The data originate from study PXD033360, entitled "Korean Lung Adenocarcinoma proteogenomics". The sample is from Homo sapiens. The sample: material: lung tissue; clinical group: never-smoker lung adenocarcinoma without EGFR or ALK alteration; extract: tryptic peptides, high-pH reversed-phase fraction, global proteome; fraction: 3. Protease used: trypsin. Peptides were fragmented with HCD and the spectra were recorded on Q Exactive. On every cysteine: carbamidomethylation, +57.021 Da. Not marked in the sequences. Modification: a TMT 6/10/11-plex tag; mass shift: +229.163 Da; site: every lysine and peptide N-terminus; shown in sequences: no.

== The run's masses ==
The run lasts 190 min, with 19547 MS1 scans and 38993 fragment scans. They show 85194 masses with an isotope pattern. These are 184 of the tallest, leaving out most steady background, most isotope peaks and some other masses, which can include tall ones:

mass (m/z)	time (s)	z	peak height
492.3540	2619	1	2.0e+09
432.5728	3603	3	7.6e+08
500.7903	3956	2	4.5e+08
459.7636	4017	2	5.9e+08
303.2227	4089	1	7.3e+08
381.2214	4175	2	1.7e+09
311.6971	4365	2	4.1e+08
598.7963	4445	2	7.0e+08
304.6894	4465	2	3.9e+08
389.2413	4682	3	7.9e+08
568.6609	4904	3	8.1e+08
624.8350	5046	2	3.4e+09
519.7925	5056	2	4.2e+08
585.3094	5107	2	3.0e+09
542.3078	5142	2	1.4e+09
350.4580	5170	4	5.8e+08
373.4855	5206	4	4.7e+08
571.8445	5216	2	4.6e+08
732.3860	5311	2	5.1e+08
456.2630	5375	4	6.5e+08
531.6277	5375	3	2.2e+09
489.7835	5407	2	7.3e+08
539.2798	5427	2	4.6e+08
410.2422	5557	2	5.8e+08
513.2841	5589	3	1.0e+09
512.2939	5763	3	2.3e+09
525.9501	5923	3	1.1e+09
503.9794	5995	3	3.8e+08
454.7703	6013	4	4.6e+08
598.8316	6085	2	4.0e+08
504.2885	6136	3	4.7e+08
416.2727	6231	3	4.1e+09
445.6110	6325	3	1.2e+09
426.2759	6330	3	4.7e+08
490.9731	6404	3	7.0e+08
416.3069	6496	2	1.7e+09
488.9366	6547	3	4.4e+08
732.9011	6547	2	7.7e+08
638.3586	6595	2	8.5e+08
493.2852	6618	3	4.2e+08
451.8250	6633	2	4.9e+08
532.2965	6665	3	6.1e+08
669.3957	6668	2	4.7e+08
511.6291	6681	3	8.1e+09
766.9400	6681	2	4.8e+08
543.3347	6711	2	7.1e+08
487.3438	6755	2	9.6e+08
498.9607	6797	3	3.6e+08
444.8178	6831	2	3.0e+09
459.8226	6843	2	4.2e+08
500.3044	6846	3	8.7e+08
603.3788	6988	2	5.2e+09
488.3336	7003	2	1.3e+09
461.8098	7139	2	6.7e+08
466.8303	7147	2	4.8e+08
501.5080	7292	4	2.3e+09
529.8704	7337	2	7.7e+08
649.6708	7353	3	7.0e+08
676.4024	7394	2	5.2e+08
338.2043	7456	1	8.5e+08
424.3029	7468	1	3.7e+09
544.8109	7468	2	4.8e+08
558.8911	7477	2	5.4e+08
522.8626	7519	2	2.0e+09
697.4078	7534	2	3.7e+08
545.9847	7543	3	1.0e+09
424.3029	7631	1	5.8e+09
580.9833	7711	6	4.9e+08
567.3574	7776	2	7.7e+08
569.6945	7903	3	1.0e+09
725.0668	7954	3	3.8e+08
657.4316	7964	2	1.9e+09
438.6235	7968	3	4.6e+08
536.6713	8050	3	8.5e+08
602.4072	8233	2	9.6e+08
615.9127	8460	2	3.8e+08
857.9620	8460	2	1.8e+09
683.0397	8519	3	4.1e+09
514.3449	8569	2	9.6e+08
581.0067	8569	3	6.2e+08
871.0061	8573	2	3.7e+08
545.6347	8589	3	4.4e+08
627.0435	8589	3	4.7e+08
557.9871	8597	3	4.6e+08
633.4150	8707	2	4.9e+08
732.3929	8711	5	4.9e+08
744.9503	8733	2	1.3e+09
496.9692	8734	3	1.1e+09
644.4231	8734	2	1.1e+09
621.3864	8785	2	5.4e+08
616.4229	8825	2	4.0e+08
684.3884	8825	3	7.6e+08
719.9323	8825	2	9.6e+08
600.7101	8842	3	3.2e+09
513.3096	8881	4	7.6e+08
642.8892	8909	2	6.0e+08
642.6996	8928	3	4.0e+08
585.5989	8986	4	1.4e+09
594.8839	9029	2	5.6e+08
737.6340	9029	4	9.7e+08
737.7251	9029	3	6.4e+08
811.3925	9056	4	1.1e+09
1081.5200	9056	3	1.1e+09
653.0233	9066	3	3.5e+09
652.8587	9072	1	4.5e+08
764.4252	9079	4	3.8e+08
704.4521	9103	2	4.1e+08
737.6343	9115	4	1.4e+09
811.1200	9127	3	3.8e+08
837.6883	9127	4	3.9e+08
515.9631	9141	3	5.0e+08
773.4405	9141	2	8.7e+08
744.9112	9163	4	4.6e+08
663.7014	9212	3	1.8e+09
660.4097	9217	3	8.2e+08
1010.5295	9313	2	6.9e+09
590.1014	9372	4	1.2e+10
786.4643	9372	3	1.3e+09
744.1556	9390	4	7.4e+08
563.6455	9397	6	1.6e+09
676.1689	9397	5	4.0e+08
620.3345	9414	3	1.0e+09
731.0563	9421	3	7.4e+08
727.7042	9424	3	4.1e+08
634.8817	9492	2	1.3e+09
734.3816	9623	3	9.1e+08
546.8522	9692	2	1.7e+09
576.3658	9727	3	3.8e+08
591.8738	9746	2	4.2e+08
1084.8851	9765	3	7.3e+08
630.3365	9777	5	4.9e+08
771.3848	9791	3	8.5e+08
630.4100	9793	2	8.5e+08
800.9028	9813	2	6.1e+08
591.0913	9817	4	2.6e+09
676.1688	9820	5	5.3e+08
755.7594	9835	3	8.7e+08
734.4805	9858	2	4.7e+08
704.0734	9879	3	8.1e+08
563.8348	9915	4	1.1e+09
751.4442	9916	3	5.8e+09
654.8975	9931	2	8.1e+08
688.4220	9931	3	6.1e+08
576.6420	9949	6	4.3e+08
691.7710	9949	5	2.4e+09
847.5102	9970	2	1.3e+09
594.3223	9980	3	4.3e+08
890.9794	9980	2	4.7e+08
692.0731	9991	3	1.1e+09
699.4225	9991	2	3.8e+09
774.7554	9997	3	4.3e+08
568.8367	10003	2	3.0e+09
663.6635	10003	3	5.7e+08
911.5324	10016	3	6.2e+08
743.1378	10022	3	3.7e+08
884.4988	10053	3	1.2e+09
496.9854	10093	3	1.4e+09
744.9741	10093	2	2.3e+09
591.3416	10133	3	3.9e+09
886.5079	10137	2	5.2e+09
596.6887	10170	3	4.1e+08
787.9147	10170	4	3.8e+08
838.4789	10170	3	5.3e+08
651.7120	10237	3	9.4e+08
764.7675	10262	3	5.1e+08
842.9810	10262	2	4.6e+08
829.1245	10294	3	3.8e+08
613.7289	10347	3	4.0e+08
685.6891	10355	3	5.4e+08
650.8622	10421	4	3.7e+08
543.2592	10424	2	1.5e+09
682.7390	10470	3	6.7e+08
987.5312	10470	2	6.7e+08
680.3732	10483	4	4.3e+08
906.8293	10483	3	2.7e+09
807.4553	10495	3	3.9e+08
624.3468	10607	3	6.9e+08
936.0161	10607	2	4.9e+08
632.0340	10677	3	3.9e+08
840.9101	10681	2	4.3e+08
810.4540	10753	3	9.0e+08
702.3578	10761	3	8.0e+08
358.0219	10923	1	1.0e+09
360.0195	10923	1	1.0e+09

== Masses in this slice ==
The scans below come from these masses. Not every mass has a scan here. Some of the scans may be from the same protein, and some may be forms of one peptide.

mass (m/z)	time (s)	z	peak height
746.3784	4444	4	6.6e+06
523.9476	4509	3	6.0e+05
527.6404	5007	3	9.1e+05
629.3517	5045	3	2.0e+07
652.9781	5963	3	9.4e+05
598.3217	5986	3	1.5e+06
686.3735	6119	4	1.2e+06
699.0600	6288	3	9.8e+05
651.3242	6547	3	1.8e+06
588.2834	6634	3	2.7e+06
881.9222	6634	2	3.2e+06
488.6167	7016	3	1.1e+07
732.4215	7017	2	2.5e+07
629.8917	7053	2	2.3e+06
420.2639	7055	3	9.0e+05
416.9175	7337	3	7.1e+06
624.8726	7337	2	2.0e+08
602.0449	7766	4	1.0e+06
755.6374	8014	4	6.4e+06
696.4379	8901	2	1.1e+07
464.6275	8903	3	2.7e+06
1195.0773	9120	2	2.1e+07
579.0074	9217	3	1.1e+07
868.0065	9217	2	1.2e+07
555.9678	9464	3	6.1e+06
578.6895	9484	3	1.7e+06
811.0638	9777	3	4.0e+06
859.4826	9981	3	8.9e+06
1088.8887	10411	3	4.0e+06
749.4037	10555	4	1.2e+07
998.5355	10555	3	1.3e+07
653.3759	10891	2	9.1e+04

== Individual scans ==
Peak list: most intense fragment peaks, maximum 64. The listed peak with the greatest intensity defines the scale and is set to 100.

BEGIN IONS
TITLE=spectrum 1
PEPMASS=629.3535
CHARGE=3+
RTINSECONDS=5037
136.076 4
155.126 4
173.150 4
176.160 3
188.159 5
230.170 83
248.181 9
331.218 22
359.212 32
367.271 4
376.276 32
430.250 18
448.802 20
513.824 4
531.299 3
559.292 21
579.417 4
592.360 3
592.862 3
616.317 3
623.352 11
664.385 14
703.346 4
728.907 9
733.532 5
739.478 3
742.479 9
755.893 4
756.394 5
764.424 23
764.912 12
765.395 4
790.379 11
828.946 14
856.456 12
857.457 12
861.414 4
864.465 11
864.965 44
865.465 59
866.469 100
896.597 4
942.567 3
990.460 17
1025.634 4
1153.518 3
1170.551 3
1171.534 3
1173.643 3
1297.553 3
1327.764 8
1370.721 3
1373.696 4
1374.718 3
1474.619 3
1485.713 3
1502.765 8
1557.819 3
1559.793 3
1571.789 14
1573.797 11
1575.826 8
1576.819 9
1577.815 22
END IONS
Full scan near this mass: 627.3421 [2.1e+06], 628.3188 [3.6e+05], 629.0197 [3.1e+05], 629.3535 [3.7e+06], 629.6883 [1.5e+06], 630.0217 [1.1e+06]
Proposed peptide: EAEGSSAEYKK - firm
Assigned peaks:
whole tag	230.170
y1+	376.276
b1+	359.212
y10++	764.424
a1+	331.218
b3+	559.292
y3++	448.802
b2+	430.250
b8+	990.460
y8++	664.385
prec-H2O+++	623.352
b6+	790.379
y9++	728.907
y8+	1327.764
y2+	733.532
b10++ M+1	756.394
b7+	861.414
y4+	1025.634
y2++	367.271
y3+	896.597
b10++	755.893
b5+	703.346
Y immonium	136.076
a3+	531.299
y6++ M+1	592.862
b4+	616.317
y6++	592.360
b9+	1153.518

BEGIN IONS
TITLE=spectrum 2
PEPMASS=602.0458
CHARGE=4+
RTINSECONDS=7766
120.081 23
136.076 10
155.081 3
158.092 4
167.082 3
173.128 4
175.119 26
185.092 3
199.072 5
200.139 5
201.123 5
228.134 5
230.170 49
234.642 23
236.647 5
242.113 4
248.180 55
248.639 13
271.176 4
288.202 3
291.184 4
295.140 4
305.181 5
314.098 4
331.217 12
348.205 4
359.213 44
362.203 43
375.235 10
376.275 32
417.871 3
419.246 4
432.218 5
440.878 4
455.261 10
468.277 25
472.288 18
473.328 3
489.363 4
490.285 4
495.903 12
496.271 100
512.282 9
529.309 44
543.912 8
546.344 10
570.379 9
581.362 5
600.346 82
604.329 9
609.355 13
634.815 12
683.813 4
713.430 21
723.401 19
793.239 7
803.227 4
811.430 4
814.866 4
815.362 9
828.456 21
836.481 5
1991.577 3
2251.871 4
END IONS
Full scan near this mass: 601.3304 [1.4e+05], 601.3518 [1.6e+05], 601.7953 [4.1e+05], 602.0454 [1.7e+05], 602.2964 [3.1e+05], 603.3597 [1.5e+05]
Proposed peptide: EHINLGCDM(ox)DFDIAGPSIR - good
Assigned peaks:
b2+	496.271
y6+	600.346
whole tag	230.170
b1+	359.213
y5+	529.309
b4++	362.203
y1+	175.119
a2+	468.277
F immonium	120.081
y7+	713.430
y8+	828.456
b4+	723.401
y4+	472.288
b3+	609.355
b2++	248.639
a1+	331.217
y4-NH3+	455.261
y3+	375.235
y5-NH3+	512.282
y4-NH3++	228.134
a3+	581.362
b3++	305.181
y4++	236.647
int(SI)	201.123
b5+	836.481
y2-NH3+	271.176
int(GPS)	242.113
y1-NH3+	158.092
int(SI-CO)	173.128
y8-NH3+	811.430
y2+	288.202
int(GP)	155.081
int(PS)	185.092
int(PS-H2O)	167.082

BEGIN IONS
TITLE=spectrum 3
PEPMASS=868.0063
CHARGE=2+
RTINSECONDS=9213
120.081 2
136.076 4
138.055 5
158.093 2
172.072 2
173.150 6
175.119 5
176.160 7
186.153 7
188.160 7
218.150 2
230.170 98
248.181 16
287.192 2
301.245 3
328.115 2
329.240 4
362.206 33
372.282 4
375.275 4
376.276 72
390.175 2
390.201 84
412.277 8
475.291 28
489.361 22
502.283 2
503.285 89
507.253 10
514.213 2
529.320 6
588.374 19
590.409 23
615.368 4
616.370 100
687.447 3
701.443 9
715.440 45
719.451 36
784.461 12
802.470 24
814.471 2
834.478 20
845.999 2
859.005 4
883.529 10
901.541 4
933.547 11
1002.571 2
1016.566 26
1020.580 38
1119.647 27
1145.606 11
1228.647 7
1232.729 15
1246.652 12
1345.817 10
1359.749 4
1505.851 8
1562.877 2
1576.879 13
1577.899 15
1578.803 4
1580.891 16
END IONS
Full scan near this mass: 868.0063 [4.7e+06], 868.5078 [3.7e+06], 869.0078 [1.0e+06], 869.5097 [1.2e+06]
Proposed peptide: CLIVSVDETIK - firm
Assigned peaks:
b3+	616.370
whole tag	230.170
b2+	503.285
b1+	390.201
y1+	376.276
b4+	715.440
y7+	1020.580
y4+	719.451
a1+	362.206
a2+	475.291
y8+	1119.647
b7+	1016.566
b5+	802.470
y3+	590.409
y2+	489.361
y5+	834.478
a3+	588.374
y9+	1232.729
b9+	1246.652
b5-H2O+	784.461
b8+	1145.606
y6+	933.547
b6-H2O+	883.529
y10+	1345.817
y4-H2O+	701.443
b9-H2O+	1228.647
b6+	901.541
prec-H2O++	859.005
b10+	1359.749
a4+	687.447
y7-NH3++	502.283
y7-H2O+	1002.571

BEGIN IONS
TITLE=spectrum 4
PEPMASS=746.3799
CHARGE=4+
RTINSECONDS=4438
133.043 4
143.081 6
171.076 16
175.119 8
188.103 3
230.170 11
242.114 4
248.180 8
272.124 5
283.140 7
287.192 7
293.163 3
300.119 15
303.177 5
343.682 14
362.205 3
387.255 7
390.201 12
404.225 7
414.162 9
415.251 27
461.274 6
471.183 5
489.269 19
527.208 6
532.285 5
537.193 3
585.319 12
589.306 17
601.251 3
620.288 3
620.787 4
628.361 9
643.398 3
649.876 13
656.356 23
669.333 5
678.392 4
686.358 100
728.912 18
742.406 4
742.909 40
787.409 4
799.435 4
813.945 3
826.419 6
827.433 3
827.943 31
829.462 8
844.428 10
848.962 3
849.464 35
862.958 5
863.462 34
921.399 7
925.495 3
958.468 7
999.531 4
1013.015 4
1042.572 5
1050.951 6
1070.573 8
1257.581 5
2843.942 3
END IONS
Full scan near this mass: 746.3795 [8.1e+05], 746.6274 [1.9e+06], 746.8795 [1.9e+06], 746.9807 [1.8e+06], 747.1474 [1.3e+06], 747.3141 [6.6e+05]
Proposed peptide: unknown

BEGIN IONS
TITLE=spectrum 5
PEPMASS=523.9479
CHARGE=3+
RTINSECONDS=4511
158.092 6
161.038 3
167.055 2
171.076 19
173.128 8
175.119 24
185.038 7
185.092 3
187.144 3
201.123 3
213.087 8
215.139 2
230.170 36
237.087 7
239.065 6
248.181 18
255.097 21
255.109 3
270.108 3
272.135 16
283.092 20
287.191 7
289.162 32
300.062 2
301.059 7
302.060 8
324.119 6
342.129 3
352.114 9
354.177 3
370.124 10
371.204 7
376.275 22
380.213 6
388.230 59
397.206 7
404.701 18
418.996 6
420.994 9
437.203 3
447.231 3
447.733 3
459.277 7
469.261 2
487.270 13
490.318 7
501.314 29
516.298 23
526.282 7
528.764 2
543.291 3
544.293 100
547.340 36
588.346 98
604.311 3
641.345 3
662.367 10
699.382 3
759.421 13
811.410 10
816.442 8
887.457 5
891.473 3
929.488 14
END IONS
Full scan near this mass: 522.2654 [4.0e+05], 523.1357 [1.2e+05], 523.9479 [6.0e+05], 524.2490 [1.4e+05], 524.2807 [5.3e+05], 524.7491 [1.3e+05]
Proposed peptide: GP(ox)SGPP(ox)GPDGNK - fair
Assigned peaks:
b4+	544.293
whole tag	230.170
y3+	547.340
a4+	516.298
y1+	376.275
y7+	929.488
b3+	487.270
y5+	759.421
y4+	662.367
b7+	811.410
y6+	816.442
y2+	490.318
b1+	287.191
a3+	459.277
b4-H2O+	526.282
y5-H2O++	371.204
y5++	380.213
int(GPD)	270.108
b5+	641.345
b3-H2O+	469.261

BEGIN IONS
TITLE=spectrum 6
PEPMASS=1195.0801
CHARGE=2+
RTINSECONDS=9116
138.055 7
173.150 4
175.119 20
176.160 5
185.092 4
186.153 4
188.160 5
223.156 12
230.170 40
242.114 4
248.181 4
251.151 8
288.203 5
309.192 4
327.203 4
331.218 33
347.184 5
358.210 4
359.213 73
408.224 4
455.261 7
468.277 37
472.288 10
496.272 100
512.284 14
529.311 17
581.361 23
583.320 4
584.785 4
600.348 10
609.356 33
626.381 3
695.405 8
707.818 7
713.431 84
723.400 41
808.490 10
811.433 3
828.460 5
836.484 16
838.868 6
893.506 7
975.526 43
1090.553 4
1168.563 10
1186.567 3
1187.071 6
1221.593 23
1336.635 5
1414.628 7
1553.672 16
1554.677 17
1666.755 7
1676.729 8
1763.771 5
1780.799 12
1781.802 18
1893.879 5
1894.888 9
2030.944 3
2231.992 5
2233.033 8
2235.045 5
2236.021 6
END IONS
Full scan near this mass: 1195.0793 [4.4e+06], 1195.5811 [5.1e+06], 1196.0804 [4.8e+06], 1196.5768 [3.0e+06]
Against scan 2, this peptide measures about 16.01 Da lighter. Recurring here: scan 2's b5+, y1+, y2+, y4+, y5+, y6+, y7+ and y8+.
Proposed peptide: EHINLGCDMDFDIAGPSIR - firm
Assigned peaks:
b2+	496.272
y7+	713.431
b1+	359.213
y9+	975.526
b4+	723.400
whole tag	230.170
a2+	468.277
b3+	609.356
a1+	331.218
y11+	1221.593
a3+	581.361
y1+	175.119
y16+ M+1	1781.802
y14+ M+1	1554.677
y5+	529.311
y14+	1553.672
b5+	836.484
y5-NH3+	512.284
y16+	1780.799
int(HI-CO)	223.156
y6+	600.348
y4+	472.288
a5+	808.490
b8+	1168.563
y17+ M+1	1894.888
int(HI)	251.151
b12+	1676.729
a4+	695.405
y15+	1666.755
b6+	893.506
b10++	707.818
b10+	1414.628
y4-NH3+	455.261
b12++	838.868
prec-NH3++ M+1	1187.071
y16-NH3+	1763.771
y8+	828.460
y17+	1893.879
y2+	288.203
y6-NH3+	583.320
int(PS)	185.092
int(GPS)	242.114
y10+	1090.553
y3-NH3+	358.210
prec-NH3++	1186.567
y18+	2030.944
y8-NH3+	811.433

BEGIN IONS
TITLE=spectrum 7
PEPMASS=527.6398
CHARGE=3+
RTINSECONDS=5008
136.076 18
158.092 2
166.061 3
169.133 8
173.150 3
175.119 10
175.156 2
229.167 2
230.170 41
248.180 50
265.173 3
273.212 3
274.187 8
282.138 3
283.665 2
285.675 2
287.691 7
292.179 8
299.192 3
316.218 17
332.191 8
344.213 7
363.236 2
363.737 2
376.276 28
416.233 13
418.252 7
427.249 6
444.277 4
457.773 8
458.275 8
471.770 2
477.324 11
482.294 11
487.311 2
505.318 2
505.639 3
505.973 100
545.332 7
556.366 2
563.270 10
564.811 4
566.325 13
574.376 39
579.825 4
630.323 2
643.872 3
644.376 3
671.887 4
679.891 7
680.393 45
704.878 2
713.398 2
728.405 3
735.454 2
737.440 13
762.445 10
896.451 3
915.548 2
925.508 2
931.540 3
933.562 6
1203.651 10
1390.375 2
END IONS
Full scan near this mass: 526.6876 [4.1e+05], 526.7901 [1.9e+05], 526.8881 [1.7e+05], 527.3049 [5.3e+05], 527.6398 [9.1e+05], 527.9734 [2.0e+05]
Proposed peptide: NM(ox)RPVYPTK picked at isotope +1 - firm
Assigned peaks:
prec-CH4SO+++	505.973
whole tag	230.170
y3+	574.376
y1+	376.276
Y immonium	136.076
a1+	316.218
y4+	737.440
y2+	477.324
y6-H2O++	458.275
y7++	545.332
b1+	344.213
y3++	287.691
b2-CH4SO+	427.249
y6+	933.562
b3-NH3+	630.323
y3-H2O+	556.366
y6-H2O+	915.548

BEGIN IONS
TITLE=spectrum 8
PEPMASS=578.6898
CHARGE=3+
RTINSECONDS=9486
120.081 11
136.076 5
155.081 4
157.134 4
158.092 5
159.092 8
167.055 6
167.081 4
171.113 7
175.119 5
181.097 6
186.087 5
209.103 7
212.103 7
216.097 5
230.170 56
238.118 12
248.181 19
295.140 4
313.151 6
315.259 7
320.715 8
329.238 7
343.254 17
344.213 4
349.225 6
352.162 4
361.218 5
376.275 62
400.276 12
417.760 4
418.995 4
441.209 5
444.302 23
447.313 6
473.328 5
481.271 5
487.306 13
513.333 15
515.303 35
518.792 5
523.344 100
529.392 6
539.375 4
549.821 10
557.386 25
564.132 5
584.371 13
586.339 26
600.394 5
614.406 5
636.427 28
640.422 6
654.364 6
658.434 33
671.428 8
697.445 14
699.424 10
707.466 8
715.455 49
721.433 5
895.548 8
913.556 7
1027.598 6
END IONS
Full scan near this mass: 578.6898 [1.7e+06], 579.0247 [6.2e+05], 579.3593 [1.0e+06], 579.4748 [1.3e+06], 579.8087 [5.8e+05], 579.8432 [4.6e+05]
Proposed peptide: ITLTGPTNAIFK - firm
Assigned peaks:
y2+	523.344
y1+	376.275
whole tag	230.170
b5+	715.455
b4+	658.434
y3+	636.427
b3+	557.386
b2+	444.302
b1+	343.254
b5-H2O+	697.445
F immonium	120.081
b7-H2O+	895.548
y4+	707.466
a1+	315.259
b7+	913.556
b4-H2O+	640.422
a3+	529.392
int(PTN)	313.151
b8+	1027.598
int(NA)	186.087
int(TN)	216.097
int(NA-CO)	158.092
b3-H2O+	539.375
int(GP)	155.081
int(PTN-H2O)	295.140

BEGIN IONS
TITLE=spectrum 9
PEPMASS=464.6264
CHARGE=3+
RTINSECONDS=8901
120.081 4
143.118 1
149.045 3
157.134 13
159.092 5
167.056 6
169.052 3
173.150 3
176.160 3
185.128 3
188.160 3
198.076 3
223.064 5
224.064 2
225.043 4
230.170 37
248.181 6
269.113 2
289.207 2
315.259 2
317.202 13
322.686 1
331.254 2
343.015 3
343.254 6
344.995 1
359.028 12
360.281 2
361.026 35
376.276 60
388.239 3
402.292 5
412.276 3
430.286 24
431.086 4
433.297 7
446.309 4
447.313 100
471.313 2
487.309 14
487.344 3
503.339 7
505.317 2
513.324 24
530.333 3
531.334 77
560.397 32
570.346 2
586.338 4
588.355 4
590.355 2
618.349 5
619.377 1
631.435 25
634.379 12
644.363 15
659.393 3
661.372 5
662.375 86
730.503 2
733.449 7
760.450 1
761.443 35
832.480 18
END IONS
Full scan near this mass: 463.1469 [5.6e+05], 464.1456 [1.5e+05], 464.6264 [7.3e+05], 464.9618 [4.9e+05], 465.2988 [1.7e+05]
Proposed peptide: SLTMVALAK - firm
Assigned peaks:
y2+	447.313
b4+	662.375
b3+	531.334
y1+	376.276
whole tag	230.170
b5+	761.443
y3+	560.397
y4+	631.435
b3-H2O+	513.324
b2+	430.286
b6+	832.480
b4-H2O+	644.363
b1+	317.202
int(AL-CO)	157.134
a4+	634.379
a3+	503.339
a5+	733.449
a2+	402.292
int(AL)	185.128
b2-H2O+	412.276
y5+	730.503
a1+	289.207

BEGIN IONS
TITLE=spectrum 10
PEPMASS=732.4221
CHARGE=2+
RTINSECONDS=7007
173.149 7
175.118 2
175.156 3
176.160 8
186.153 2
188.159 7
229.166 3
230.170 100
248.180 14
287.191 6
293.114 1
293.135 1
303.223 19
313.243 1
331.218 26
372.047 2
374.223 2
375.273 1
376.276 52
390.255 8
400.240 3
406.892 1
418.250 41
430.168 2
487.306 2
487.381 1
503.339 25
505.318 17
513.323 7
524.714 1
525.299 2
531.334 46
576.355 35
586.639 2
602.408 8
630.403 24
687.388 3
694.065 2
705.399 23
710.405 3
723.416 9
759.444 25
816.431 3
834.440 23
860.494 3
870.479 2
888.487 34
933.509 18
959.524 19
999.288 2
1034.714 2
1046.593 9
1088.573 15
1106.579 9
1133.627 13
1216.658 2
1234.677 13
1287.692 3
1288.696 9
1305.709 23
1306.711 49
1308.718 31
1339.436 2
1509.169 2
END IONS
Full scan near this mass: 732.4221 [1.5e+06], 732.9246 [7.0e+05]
Proposed peptide: TSLVEEAEK - firm
Assigned peaks:
whole tag	230.170
y1+	376.276
b3+	531.334
b2+	418.250
y3+	576.355
b6+	888.487
b1+	331.218
b5+	759.444
a3+	503.339
b4+	630.403
y4+	705.399
y5+	834.440
a1+	303.223
b7+	959.524
y6+	933.509
y2+	505.318
b8+	1088.573
y8+	1133.627
y7+	1046.593
prec-H2O++	723.416
a4+	602.408
a2+	390.255
b3-H2O+	513.323
y5-H2O+	816.431
a6+	860.494
b2-H2O+	400.240
y4-H2O+	687.388
b6-H2O+	870.479
y2-H2O+	487.306

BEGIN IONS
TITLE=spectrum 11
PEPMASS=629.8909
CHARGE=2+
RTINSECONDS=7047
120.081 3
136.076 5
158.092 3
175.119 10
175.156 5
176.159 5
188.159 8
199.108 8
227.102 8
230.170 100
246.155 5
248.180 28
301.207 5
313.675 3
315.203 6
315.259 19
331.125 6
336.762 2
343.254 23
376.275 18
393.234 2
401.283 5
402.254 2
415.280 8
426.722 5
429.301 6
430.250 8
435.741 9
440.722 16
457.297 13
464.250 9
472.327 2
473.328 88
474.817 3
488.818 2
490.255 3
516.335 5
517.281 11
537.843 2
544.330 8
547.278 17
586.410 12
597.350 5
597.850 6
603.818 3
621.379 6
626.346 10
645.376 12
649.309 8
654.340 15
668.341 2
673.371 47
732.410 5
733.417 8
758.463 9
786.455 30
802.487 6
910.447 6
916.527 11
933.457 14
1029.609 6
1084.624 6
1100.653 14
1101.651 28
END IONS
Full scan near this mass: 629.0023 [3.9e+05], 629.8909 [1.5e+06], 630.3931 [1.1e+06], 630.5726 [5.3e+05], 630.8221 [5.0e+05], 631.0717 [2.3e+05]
Proposed peptide: LNSELPK - firm
Assigned peaks:
whole tag	230.170
y2+	473.328
b4+	673.371
b5+	786.455
b1+	343.254
a1+	315.259
y1+	376.275
b2+	457.297
y3+	586.410
a4+	645.376
y6+	916.527
a5+	758.463
b3+	544.330
y5+	802.487
prec-NH3++	621.379
int(NSE)	331.125
a2+	429.301
a3+	516.335
y5-NH3++	393.234
Looks chimeric with: AESHPEVNIEHLGQVVQCSR, charge 4, m/z 630.32; its peaks: y1+ 175.119, b2+ 430.250, b3+ 517.281, y5+ 649.309, b4+ 654.340, y8+ 933.457

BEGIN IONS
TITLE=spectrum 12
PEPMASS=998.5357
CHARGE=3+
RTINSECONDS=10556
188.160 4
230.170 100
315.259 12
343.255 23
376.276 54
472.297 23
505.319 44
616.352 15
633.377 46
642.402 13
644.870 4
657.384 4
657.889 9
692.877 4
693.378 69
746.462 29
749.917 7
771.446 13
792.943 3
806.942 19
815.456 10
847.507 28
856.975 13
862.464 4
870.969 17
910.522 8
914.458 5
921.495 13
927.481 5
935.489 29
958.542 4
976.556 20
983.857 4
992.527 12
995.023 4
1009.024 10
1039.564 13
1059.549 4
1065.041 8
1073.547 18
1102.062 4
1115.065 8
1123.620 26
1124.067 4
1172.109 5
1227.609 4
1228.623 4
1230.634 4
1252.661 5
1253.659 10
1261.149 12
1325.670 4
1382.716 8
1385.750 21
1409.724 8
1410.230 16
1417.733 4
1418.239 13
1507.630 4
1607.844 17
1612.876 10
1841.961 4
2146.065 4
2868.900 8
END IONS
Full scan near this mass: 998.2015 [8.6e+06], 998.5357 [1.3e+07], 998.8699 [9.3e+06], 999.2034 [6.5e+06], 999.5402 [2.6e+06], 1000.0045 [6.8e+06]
Proposed peptide: IEGLERELTDLNQEFETLQEK picked at isotope +1 - firm
Assigned peaks:
whole tag	230.170
b10++	693.378
y1+	376.276
y3+	633.377
y2+	505.319
b14++	935.489
y4+	746.462
y5+	847.507
y7+	1123.620
b2+	472.297
b1+	343.255
b10+	1385.750
y6+	976.556
b12++	806.942
b16++	1073.547
y11+	1607.844
b13++	870.969
y3-NH3+	616.352
b7-NH3+	1039.564
b5+	771.446
b4+	642.402
prec-NH3+++	992.527
a1+	315.259
y19++	1261.149
b15++	1009.024
y8+ M+1	1253.659
b12+	1612.876
b17-H2O++	1115.065
b6-NH3+	910.522
b16-NH3++	1065.041
b11++	749.917
y8+	1252.661
b18-NH3++	1172.109
y6-H2O+	958.542
b17++	1124.067
y20++	1325.670
b13-NH3++	862.464

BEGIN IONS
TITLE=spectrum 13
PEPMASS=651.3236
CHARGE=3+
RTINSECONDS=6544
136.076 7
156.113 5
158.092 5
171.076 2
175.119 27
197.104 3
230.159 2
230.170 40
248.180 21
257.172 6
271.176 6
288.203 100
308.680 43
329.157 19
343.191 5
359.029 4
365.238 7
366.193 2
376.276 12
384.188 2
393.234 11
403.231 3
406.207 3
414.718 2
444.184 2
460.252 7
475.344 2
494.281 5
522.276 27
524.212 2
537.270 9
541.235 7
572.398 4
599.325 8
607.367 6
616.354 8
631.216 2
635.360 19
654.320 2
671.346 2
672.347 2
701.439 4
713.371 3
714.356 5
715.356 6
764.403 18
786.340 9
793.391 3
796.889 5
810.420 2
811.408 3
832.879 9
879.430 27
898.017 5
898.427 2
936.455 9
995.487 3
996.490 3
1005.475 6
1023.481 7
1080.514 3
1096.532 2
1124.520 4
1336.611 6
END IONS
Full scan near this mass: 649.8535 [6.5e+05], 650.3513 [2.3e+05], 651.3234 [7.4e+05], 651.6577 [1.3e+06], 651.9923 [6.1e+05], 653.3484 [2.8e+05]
Proposed peptide: YEIEDGSTPN(deam)GRDLR - firm
Assigned peaks:
y2+	288.203
y5++	308.680
whole tag	230.170
b2+	522.276
y1+	175.119
b5+	879.430
int(N(deam)GR)	329.157
b3+	635.360
b4+	764.403
b1+	393.234
b6+	936.455
y10++	537.270
b13++	832.879
y5+	616.354
y5-NH3+	599.325
Y immonium	136.076
a1+	365.238
b7+	1023.481
int(PN(deam)GRD)	541.235
b10+	1336.611
a3+	607.367
b7-H2O+	1005.475
y2-NH3+	271.176
y6-NH3+	714.356
a2+	494.281
y1-NH3+	158.092
y3+	403.231
y6-H2O+	713.371
y7-NH3++	406.207
y7-NH3+	811.408
a7+ M+1	996.490
a7+	995.487
y6++	366.193
y7++	414.718
int(PN(deam)GRDL)	654.320
int(N(deam)GRD)	444.184
y7-H2O+	810.420

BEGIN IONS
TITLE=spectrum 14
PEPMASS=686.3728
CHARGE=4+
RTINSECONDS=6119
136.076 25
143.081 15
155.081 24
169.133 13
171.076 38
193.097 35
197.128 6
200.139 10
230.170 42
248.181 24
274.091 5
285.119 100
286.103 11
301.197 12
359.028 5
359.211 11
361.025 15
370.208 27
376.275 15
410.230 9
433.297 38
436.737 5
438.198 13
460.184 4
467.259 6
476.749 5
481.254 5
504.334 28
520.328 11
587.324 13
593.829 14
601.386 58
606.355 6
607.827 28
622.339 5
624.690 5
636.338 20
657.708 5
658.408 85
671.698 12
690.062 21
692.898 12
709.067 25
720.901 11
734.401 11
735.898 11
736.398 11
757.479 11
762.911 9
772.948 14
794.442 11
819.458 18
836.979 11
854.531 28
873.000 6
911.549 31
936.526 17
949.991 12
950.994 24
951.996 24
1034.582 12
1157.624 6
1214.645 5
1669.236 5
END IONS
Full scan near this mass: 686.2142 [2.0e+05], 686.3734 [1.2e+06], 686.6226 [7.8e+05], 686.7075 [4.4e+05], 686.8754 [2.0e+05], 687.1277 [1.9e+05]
Proposed peptide: GYP(ox)GNIGPVGAAGAP(ox)GPHGPVGPAGK - speculative
Assigned peaks:
int(P(ox)GN)	285.119
y5+	658.408
y4+	601.386
whole tag	230.170
y2+	433.297
y8+	911.549
y3+	504.334
y7+	854.531
Y immonium	136.076
y1+	376.275
y4++	301.197
y6+	757.479
b10+	1157.624

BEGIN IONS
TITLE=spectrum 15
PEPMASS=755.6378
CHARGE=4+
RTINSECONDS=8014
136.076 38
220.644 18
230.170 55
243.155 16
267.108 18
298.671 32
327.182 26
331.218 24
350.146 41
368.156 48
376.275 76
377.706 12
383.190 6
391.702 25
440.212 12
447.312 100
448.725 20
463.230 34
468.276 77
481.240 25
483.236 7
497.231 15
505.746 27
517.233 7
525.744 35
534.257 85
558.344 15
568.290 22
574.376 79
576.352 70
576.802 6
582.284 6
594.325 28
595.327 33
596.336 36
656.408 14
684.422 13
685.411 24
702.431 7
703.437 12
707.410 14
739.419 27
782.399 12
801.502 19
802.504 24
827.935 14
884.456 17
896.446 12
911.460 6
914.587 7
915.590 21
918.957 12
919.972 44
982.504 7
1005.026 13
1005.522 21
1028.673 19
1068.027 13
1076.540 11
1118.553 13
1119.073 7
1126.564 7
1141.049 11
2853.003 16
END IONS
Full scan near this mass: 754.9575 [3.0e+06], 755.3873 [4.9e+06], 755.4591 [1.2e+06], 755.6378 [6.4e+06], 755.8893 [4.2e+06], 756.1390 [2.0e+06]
Proposed peptide: THQGENNGLANSIRDSLNEYEAK picked at isotope +1 - firm
Assigned peaks:
y2+	447.312
b8++	534.257
b2+	468.276
y1+	376.275
y3+	576.352
whole tag	230.170
y14++	919.972
Y immonium	136.076
b3+	596.336
b8-NH3++	525.744
b3++	298.671
y4+	739.419
b7++	505.746
b4++	327.182
b5++	391.702
b1+	331.218
y16++ M+1	1005.522
b6++	448.725
y13++	884.456
y3-H2O+	558.344
b7-NH3++	497.231
y16++	1005.026
b6+	896.446
b15++	918.957
b5+	782.399
b6-NH3++	440.212
y6+	982.504
y18++	1119.073
b9-NH3++	582.284
b5-NH3++	383.190
y14-NH3++	911.460

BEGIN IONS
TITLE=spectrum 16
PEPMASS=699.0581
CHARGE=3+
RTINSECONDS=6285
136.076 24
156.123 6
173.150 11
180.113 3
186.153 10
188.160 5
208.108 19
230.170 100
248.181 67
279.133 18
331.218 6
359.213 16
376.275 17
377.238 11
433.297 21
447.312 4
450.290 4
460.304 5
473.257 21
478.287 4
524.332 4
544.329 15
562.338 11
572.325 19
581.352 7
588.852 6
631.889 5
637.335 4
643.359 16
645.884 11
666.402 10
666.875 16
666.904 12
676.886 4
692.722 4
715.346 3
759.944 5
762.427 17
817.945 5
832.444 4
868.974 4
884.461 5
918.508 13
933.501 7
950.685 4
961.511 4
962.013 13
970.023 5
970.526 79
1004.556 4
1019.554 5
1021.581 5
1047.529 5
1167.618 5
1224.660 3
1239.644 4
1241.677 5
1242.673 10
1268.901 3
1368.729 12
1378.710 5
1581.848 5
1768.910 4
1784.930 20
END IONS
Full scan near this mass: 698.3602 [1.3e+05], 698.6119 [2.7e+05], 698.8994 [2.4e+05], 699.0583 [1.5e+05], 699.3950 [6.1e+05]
Proposed peptide: ENVAFEQEKEGK - firm
Assigned peaks:
whole tag	230.170
b2+	473.257
y2+	433.297
b3+	572.325
y1+	376.275
y9++	762.427
b1+	359.213
b4+	643.359
a3+	544.329
y3+	562.338
a1+	331.218
y6++	588.852
y4++	460.304
b7+	1047.529
y11++	868.974

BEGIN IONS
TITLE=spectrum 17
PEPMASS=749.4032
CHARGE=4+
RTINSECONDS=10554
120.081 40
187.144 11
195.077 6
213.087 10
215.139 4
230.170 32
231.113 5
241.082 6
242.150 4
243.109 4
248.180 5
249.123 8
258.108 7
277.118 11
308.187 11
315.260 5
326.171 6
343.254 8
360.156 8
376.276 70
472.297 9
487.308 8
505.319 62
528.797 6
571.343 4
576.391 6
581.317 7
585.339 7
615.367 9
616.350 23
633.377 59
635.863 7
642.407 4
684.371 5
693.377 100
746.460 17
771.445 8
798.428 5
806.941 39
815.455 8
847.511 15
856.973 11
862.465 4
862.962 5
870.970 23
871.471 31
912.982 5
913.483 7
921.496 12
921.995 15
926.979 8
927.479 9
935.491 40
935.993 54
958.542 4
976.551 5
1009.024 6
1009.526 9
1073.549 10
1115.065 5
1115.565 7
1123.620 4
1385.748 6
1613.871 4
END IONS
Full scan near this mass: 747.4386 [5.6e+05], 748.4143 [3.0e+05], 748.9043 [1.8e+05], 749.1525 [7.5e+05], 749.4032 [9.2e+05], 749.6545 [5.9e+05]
Proposed peptide: IEGLERELTDLNQEFETLQEK picked at isotope +2 - firm
Assigned peaks:
b10++	693.377
y1+	376.276
y2+	505.319
y3+	633.377
b14++ M+1	935.993
F immonium	120.081
b14++	935.491
b12++	806.941
whole tag	230.170
b13++ M+1	871.471
y3-NH3+	616.350
b13++	870.970
y4+	746.460
y5+	847.511
int(EF)	277.118
int(LT-CO)	187.144
y3-H2O++	308.187
b16++	1073.549
b14-NH3++ M+1	927.479
b2+	472.297
y3-H2O+	615.367
b15++ M+1	1009.526
b1+	343.254
b5+	771.445
y2-H2O+	487.308
int(EF-CO)	249.123
b14-NH3++	926.979
b8++	585.339
b17-NH3++	1115.565
b9++	635.863
int(QE)	258.108
b7++	528.797
b15++	1009.024
b10+	1385.748
y6+	976.551
a1+	315.260
b12-NH3++	798.428
b13-NH3++ M+1	862.962
b17-H2O++	1115.065
b10-H2O++	684.371
int(LT)	215.139
y6-H2O+	958.542
b13-NH3++	862.465
b4+	642.407
int(NQ)	243.109
int(LQ)	242.150
y7+	1123.620

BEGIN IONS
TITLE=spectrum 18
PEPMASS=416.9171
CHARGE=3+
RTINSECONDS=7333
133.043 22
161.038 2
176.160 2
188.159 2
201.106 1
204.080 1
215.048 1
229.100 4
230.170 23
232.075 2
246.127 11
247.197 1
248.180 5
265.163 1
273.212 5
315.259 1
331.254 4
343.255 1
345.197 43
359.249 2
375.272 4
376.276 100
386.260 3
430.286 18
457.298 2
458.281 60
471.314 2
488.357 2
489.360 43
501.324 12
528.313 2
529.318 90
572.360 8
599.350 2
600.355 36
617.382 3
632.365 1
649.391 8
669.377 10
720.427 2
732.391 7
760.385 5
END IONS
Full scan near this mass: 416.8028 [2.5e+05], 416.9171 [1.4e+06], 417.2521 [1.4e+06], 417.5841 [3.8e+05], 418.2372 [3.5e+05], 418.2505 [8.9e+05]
Proposed peptide: DLAACIK - firm
Assigned peaks:
y1+	376.276
b3+	529.318
b2+	458.281
y2+	489.360
b1+	345.197
b4+	600.355
whole tag	230.170
C(cam) immonium	133.043
a2+	430.286
a3+	501.324
y3+	649.391
a4+	572.360
a5+	732.391
b5+	760.385
y1-NH3+	359.249
int(AC)	232.075
y4+	720.427
y3-NH3+	632.365
int(AC-CO)	204.080

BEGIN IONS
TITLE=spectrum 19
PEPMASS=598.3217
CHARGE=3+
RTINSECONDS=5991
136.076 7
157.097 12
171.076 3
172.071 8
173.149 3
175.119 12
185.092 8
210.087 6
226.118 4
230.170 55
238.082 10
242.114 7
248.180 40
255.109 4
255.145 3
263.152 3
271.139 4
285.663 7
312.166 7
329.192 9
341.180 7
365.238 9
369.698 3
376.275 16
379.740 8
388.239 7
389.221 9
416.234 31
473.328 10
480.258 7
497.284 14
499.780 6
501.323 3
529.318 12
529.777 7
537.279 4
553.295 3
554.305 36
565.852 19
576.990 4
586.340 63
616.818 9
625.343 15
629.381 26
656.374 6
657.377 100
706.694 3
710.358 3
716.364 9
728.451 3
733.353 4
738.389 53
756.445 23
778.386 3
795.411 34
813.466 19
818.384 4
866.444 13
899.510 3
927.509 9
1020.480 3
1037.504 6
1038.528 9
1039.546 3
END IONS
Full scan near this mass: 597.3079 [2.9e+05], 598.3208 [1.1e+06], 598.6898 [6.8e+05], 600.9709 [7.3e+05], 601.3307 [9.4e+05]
Proposed peptide: GEIGAVGNAGP(ox)AGPAGPR - good
Assigned peaks:
b5+	657.377
b4+	586.340
whole tag	230.170
y8+	738.389
y6+	554.305
y9+	795.411
b2+	416.234
a5+	629.381
b6+	756.445
b7+	813.466
y7+	625.343
y5+	497.284
y10+	866.444
b3+	529.318
int(VG)	157.097
y1+	175.119
y3+	329.192
b8+	927.509
int(P(ox)A)	185.092
int(GN)	172.071
a2+	388.239
y3-NH3+	312.166
int(AGP(ox))	242.114
y5-NH3+	480.258
y12+	1037.504
int(VGN)	271.139
int(AGP)	226.118
y6-NH3+	537.279
y12-NH3+	1020.480
a3+	501.323
y8++	369.698
a6+	728.451
y2-NH3+	255.145
a8+	899.510
y9-NH3+	778.386
int(GP(ox))	171.076

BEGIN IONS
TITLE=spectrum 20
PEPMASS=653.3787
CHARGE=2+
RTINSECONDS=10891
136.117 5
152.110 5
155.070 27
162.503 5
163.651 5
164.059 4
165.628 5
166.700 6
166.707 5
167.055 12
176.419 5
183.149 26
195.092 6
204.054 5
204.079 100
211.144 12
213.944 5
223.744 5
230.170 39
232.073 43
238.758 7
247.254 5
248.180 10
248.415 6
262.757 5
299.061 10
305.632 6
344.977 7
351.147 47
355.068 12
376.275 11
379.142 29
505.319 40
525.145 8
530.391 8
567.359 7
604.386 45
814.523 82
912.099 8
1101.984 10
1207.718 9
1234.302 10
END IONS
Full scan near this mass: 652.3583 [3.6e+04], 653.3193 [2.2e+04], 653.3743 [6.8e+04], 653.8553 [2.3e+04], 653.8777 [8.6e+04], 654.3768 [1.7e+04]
Proposed peptide: unassigned

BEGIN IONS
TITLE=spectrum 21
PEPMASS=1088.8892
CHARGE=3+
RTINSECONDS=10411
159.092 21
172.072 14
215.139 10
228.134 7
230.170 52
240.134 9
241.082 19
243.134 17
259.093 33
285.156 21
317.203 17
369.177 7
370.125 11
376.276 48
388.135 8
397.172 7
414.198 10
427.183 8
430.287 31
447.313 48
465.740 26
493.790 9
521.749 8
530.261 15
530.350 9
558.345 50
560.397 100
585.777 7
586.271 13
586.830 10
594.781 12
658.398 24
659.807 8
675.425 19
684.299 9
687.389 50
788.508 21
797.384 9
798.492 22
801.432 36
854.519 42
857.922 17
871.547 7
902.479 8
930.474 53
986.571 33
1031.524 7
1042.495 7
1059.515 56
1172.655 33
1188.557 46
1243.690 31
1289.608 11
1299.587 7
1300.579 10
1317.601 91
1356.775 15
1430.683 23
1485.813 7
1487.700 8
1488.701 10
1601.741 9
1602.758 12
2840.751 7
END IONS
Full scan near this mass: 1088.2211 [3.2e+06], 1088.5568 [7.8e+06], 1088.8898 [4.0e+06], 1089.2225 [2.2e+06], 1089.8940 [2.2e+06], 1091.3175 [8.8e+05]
Proposed peptide: SLQENEEEEIGNLELAWDM(ox)LDLAK picked at isotope +1 - good
Assigned peaks:
y3+	560.397
b9+	1317.601
b7+	1059.515
b6+	930.474
whole tag	230.170
b4+	687.389
b3+	558.345
y1+	376.276
y2+	447.313
b8+	1188.557
b5+	801.432
int(EE)	259.093
y7-CH4SO+	986.571
y8-CH4SO+	1172.655
b2+	430.287
y9-CH4SO+	1243.690
y4-NH3+	658.398
b10+	1430.683
W immonium	159.092
int(IGN)	285.156
y5+	788.508
int(EE-H2O)	241.082
y4+	675.425
b1+	317.203
int(EI)	243.134
y10-CH4SO+	1356.775
int(GN)	172.072
b12+ M+1	1602.758
int(EEE-H2O)	370.125
a9+	1289.608
int(EI-CO)	215.139
int(EIGN)	414.198
b9-NH3+	1300.579
b11+ M+1	1488.701
b12+	1601.741
a3+	530.350
int(EEE)	388.135
a6+	902.479
b11+	1487.700
y11-CH4SO+	1485.813
b7-NH3+	1042.495
b9-H2O+	1299.587
a7+	1031.524
int(NL)	228.134
y6-CH4SO+	871.547

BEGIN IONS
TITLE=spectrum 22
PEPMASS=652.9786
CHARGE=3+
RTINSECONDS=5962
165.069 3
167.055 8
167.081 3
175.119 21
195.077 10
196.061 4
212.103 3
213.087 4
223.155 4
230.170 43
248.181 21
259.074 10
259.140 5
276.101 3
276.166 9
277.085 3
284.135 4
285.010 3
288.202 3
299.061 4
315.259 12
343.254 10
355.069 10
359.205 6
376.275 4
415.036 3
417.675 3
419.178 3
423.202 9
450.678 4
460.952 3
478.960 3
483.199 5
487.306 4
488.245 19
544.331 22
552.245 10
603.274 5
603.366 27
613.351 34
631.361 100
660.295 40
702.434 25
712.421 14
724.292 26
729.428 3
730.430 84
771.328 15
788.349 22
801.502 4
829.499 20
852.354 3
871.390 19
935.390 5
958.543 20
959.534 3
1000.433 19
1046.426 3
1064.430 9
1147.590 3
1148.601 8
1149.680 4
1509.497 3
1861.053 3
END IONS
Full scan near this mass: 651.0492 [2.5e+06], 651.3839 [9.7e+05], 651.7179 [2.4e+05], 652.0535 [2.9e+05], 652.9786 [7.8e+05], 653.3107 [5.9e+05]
Proposed peptide: ISGGSVVEM(ox)QGDEM(ox)TR - firm
Assigned peaks:
b5+	631.361
b6+	730.430
whole tag	230.170
y6-CH4SO+	660.295
b5-H2O+	613.351
a5+	603.366
y6+	724.292
a6+	702.434
b4+	544.331
y7-CH4SO+	788.349
y1+	175.119
b7+	829.499
b8+	958.543
y4-CH4SO+	488.245
b6-H2O+	712.421
a1+	315.259
b1+	343.254
y4+	552.245
int(EM(ox)-H2O)	259.074
y2+	276.166
y9-CH4SO+	1064.430
y3+	423.202
y3-CH4SO+	359.205
y8-CH4SO+	935.390
y2-NH3+	259.140
y5-CH4SO+	603.274
a7+	801.502
b3+	487.306
y7-H2O++	417.675
int(EM(ox))	277.085
y3++	212.103
int(M(ox)Q)	276.101
y7+	852.354

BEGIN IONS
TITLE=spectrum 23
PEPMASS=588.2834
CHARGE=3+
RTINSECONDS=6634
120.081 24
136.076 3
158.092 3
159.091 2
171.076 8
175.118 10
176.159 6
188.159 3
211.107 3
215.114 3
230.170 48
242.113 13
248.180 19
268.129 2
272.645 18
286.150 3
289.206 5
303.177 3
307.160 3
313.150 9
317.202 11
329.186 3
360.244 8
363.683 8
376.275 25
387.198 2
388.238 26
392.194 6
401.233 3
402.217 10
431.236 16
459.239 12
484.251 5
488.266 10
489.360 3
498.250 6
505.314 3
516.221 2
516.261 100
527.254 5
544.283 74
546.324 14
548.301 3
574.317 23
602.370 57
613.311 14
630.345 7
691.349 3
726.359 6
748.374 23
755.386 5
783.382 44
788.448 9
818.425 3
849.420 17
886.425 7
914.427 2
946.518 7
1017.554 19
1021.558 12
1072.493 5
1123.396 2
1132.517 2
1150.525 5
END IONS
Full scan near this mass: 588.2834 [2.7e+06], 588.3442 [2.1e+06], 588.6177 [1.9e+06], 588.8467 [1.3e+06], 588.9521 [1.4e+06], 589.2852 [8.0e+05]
Proposed peptide: GDGGPP(ox)GMTGFP(ox)GAAGR - good
Assigned peaks:
b4+	516.261
y6+	544.283
whole tag	230.170
b7+	783.382
F immonium	120.081
y8+	748.374
y6++	272.645
y9+	849.420
y5+	431.236
b5+	613.311
int(P(ox)GA)	242.113
b3+	459.239
y1+	175.118
b2+	402.217
a4+	488.266
int(P(ox)GAA)	313.150
int(P(ox)G)	171.076
a8+	886.425
b4-H2O+	498.250
b6+	726.359
y12+	1150.525
y6-NH3+	527.254
a7+	755.386
b10+	1072.493
y1-NH3+	158.092
y2-NH3+	215.114
y3+	303.177
y3-NH3+	286.150
y7+	691.349
int(PP(ox))	211.107
int(GPP(ox))	268.129
b8+	914.427
y12-H2O+	1132.517

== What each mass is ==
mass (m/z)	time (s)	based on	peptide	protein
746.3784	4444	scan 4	unassigned	-
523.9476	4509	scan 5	GP(ox)SGPP(ox)GPDGNK (uncertain)	COL1A2, if the peptide is right
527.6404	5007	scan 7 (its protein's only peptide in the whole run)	NM(ox)RPVYPTK picked at isotope +1	ENPP1 (rests on one peptide)
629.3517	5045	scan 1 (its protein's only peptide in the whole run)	EAEGSSAEYKK	NASP (rests on one peptide)
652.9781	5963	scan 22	ISGGSVVEM(ox)QGDEM(ox)TR	IDH1
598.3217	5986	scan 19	GEIGAVGNAGP(ox)AGPAGPR	COL1A2
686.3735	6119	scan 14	GYP(ox)GNIGPVGAAGAP(ox)GPHGPVGPAGK (only a guess)	COL1A2, if the peptide is right
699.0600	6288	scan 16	ENVAFEQEKEGK	LACTB
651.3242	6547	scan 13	YEIEDGSTPN(deam)GRDLR	LAMA3
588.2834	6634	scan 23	GDGGPP(ox)GMTGFP(ox)GAAGR	COL1A2
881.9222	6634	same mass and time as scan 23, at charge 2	GDGGPP(ox)GMTGFP(ox)GAAGR	COL1A2
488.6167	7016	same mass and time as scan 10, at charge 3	TSLVEEAEK	LAMA3
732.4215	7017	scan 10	TSLVEEAEK	LAMA3
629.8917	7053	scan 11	LNSELPK	LAMA3
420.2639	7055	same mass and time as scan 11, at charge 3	LNSELPK	LAMA3
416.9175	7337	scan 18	DLAACIK	IDH1
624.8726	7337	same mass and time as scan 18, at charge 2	DLAACIK	IDH1
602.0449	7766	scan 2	EHINLGCDM(ox)DFDIAGPSIR	VDAC1
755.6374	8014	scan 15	THQGENNGLANSIRDSLNEYEAK picked at isotope +1	LAMA3
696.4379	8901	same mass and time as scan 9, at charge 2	SLTMVALAK	LACTB
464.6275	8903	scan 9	SLTMVALAK	LACTB
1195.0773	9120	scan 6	EHINLGCDMDFDIAGPSIR	VDAC1
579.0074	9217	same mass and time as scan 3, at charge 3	CLIVSVDETIK	CCT7
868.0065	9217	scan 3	CLIVSVDETIK	CCT7
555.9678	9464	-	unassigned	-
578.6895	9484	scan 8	ITLTGPTNAIFK	PCBP1
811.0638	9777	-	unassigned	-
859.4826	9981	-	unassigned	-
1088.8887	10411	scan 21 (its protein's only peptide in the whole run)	SLQENEEEEIGNLELAWDM(ox)LDLAK picked at isotope +1	NASP (rests on one peptide)
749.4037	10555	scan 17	IEGLERELTDLNQEFETLQEK picked at isotope +2	LAMA3
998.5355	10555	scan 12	IEGLERELTDLNQEFETLQEK picked at isotope +1	LAMA3
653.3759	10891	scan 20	unassigned	-

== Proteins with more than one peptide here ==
- Scans 1 and 21: 2 peptides of Nuclear autoantigenic sperm protein (NASP, P49321). These scans cover residues 503-526 and 627-637 of its 788 residues.
- Scans 9 and 16: 2 peptides of Serine beta-lactamase-like protein LACTB, mitochondrial (LACTB, P83111). These scans cover residues 168-176 and 244-255 of its 547 residues.
- Scans 10, 11, 12, 13, 15 and 17: 5 peptides of Laminin subunit alpha-3 (LAMA3, Q16787). These scans cover residues 731-745, 1888-1908, 2012-2034, 2136-2144 and 2660-2666 of its 3333 residues.
- Scans 18 and 22: 2 peptides of Isocitrate dehydrogenase [NADP] cytoplasmic (IDH1, O75874). These scans cover residues 5-20 and 375-381 of its 414 residues.
- Scans 19 and 23: 2 peptides of Collagen alpha-2(I) chain (COL1A2, P08123). These scans cover residues 265-282 and 778-794 of its 1366 residues. Scans 5 and 14 may belong here too.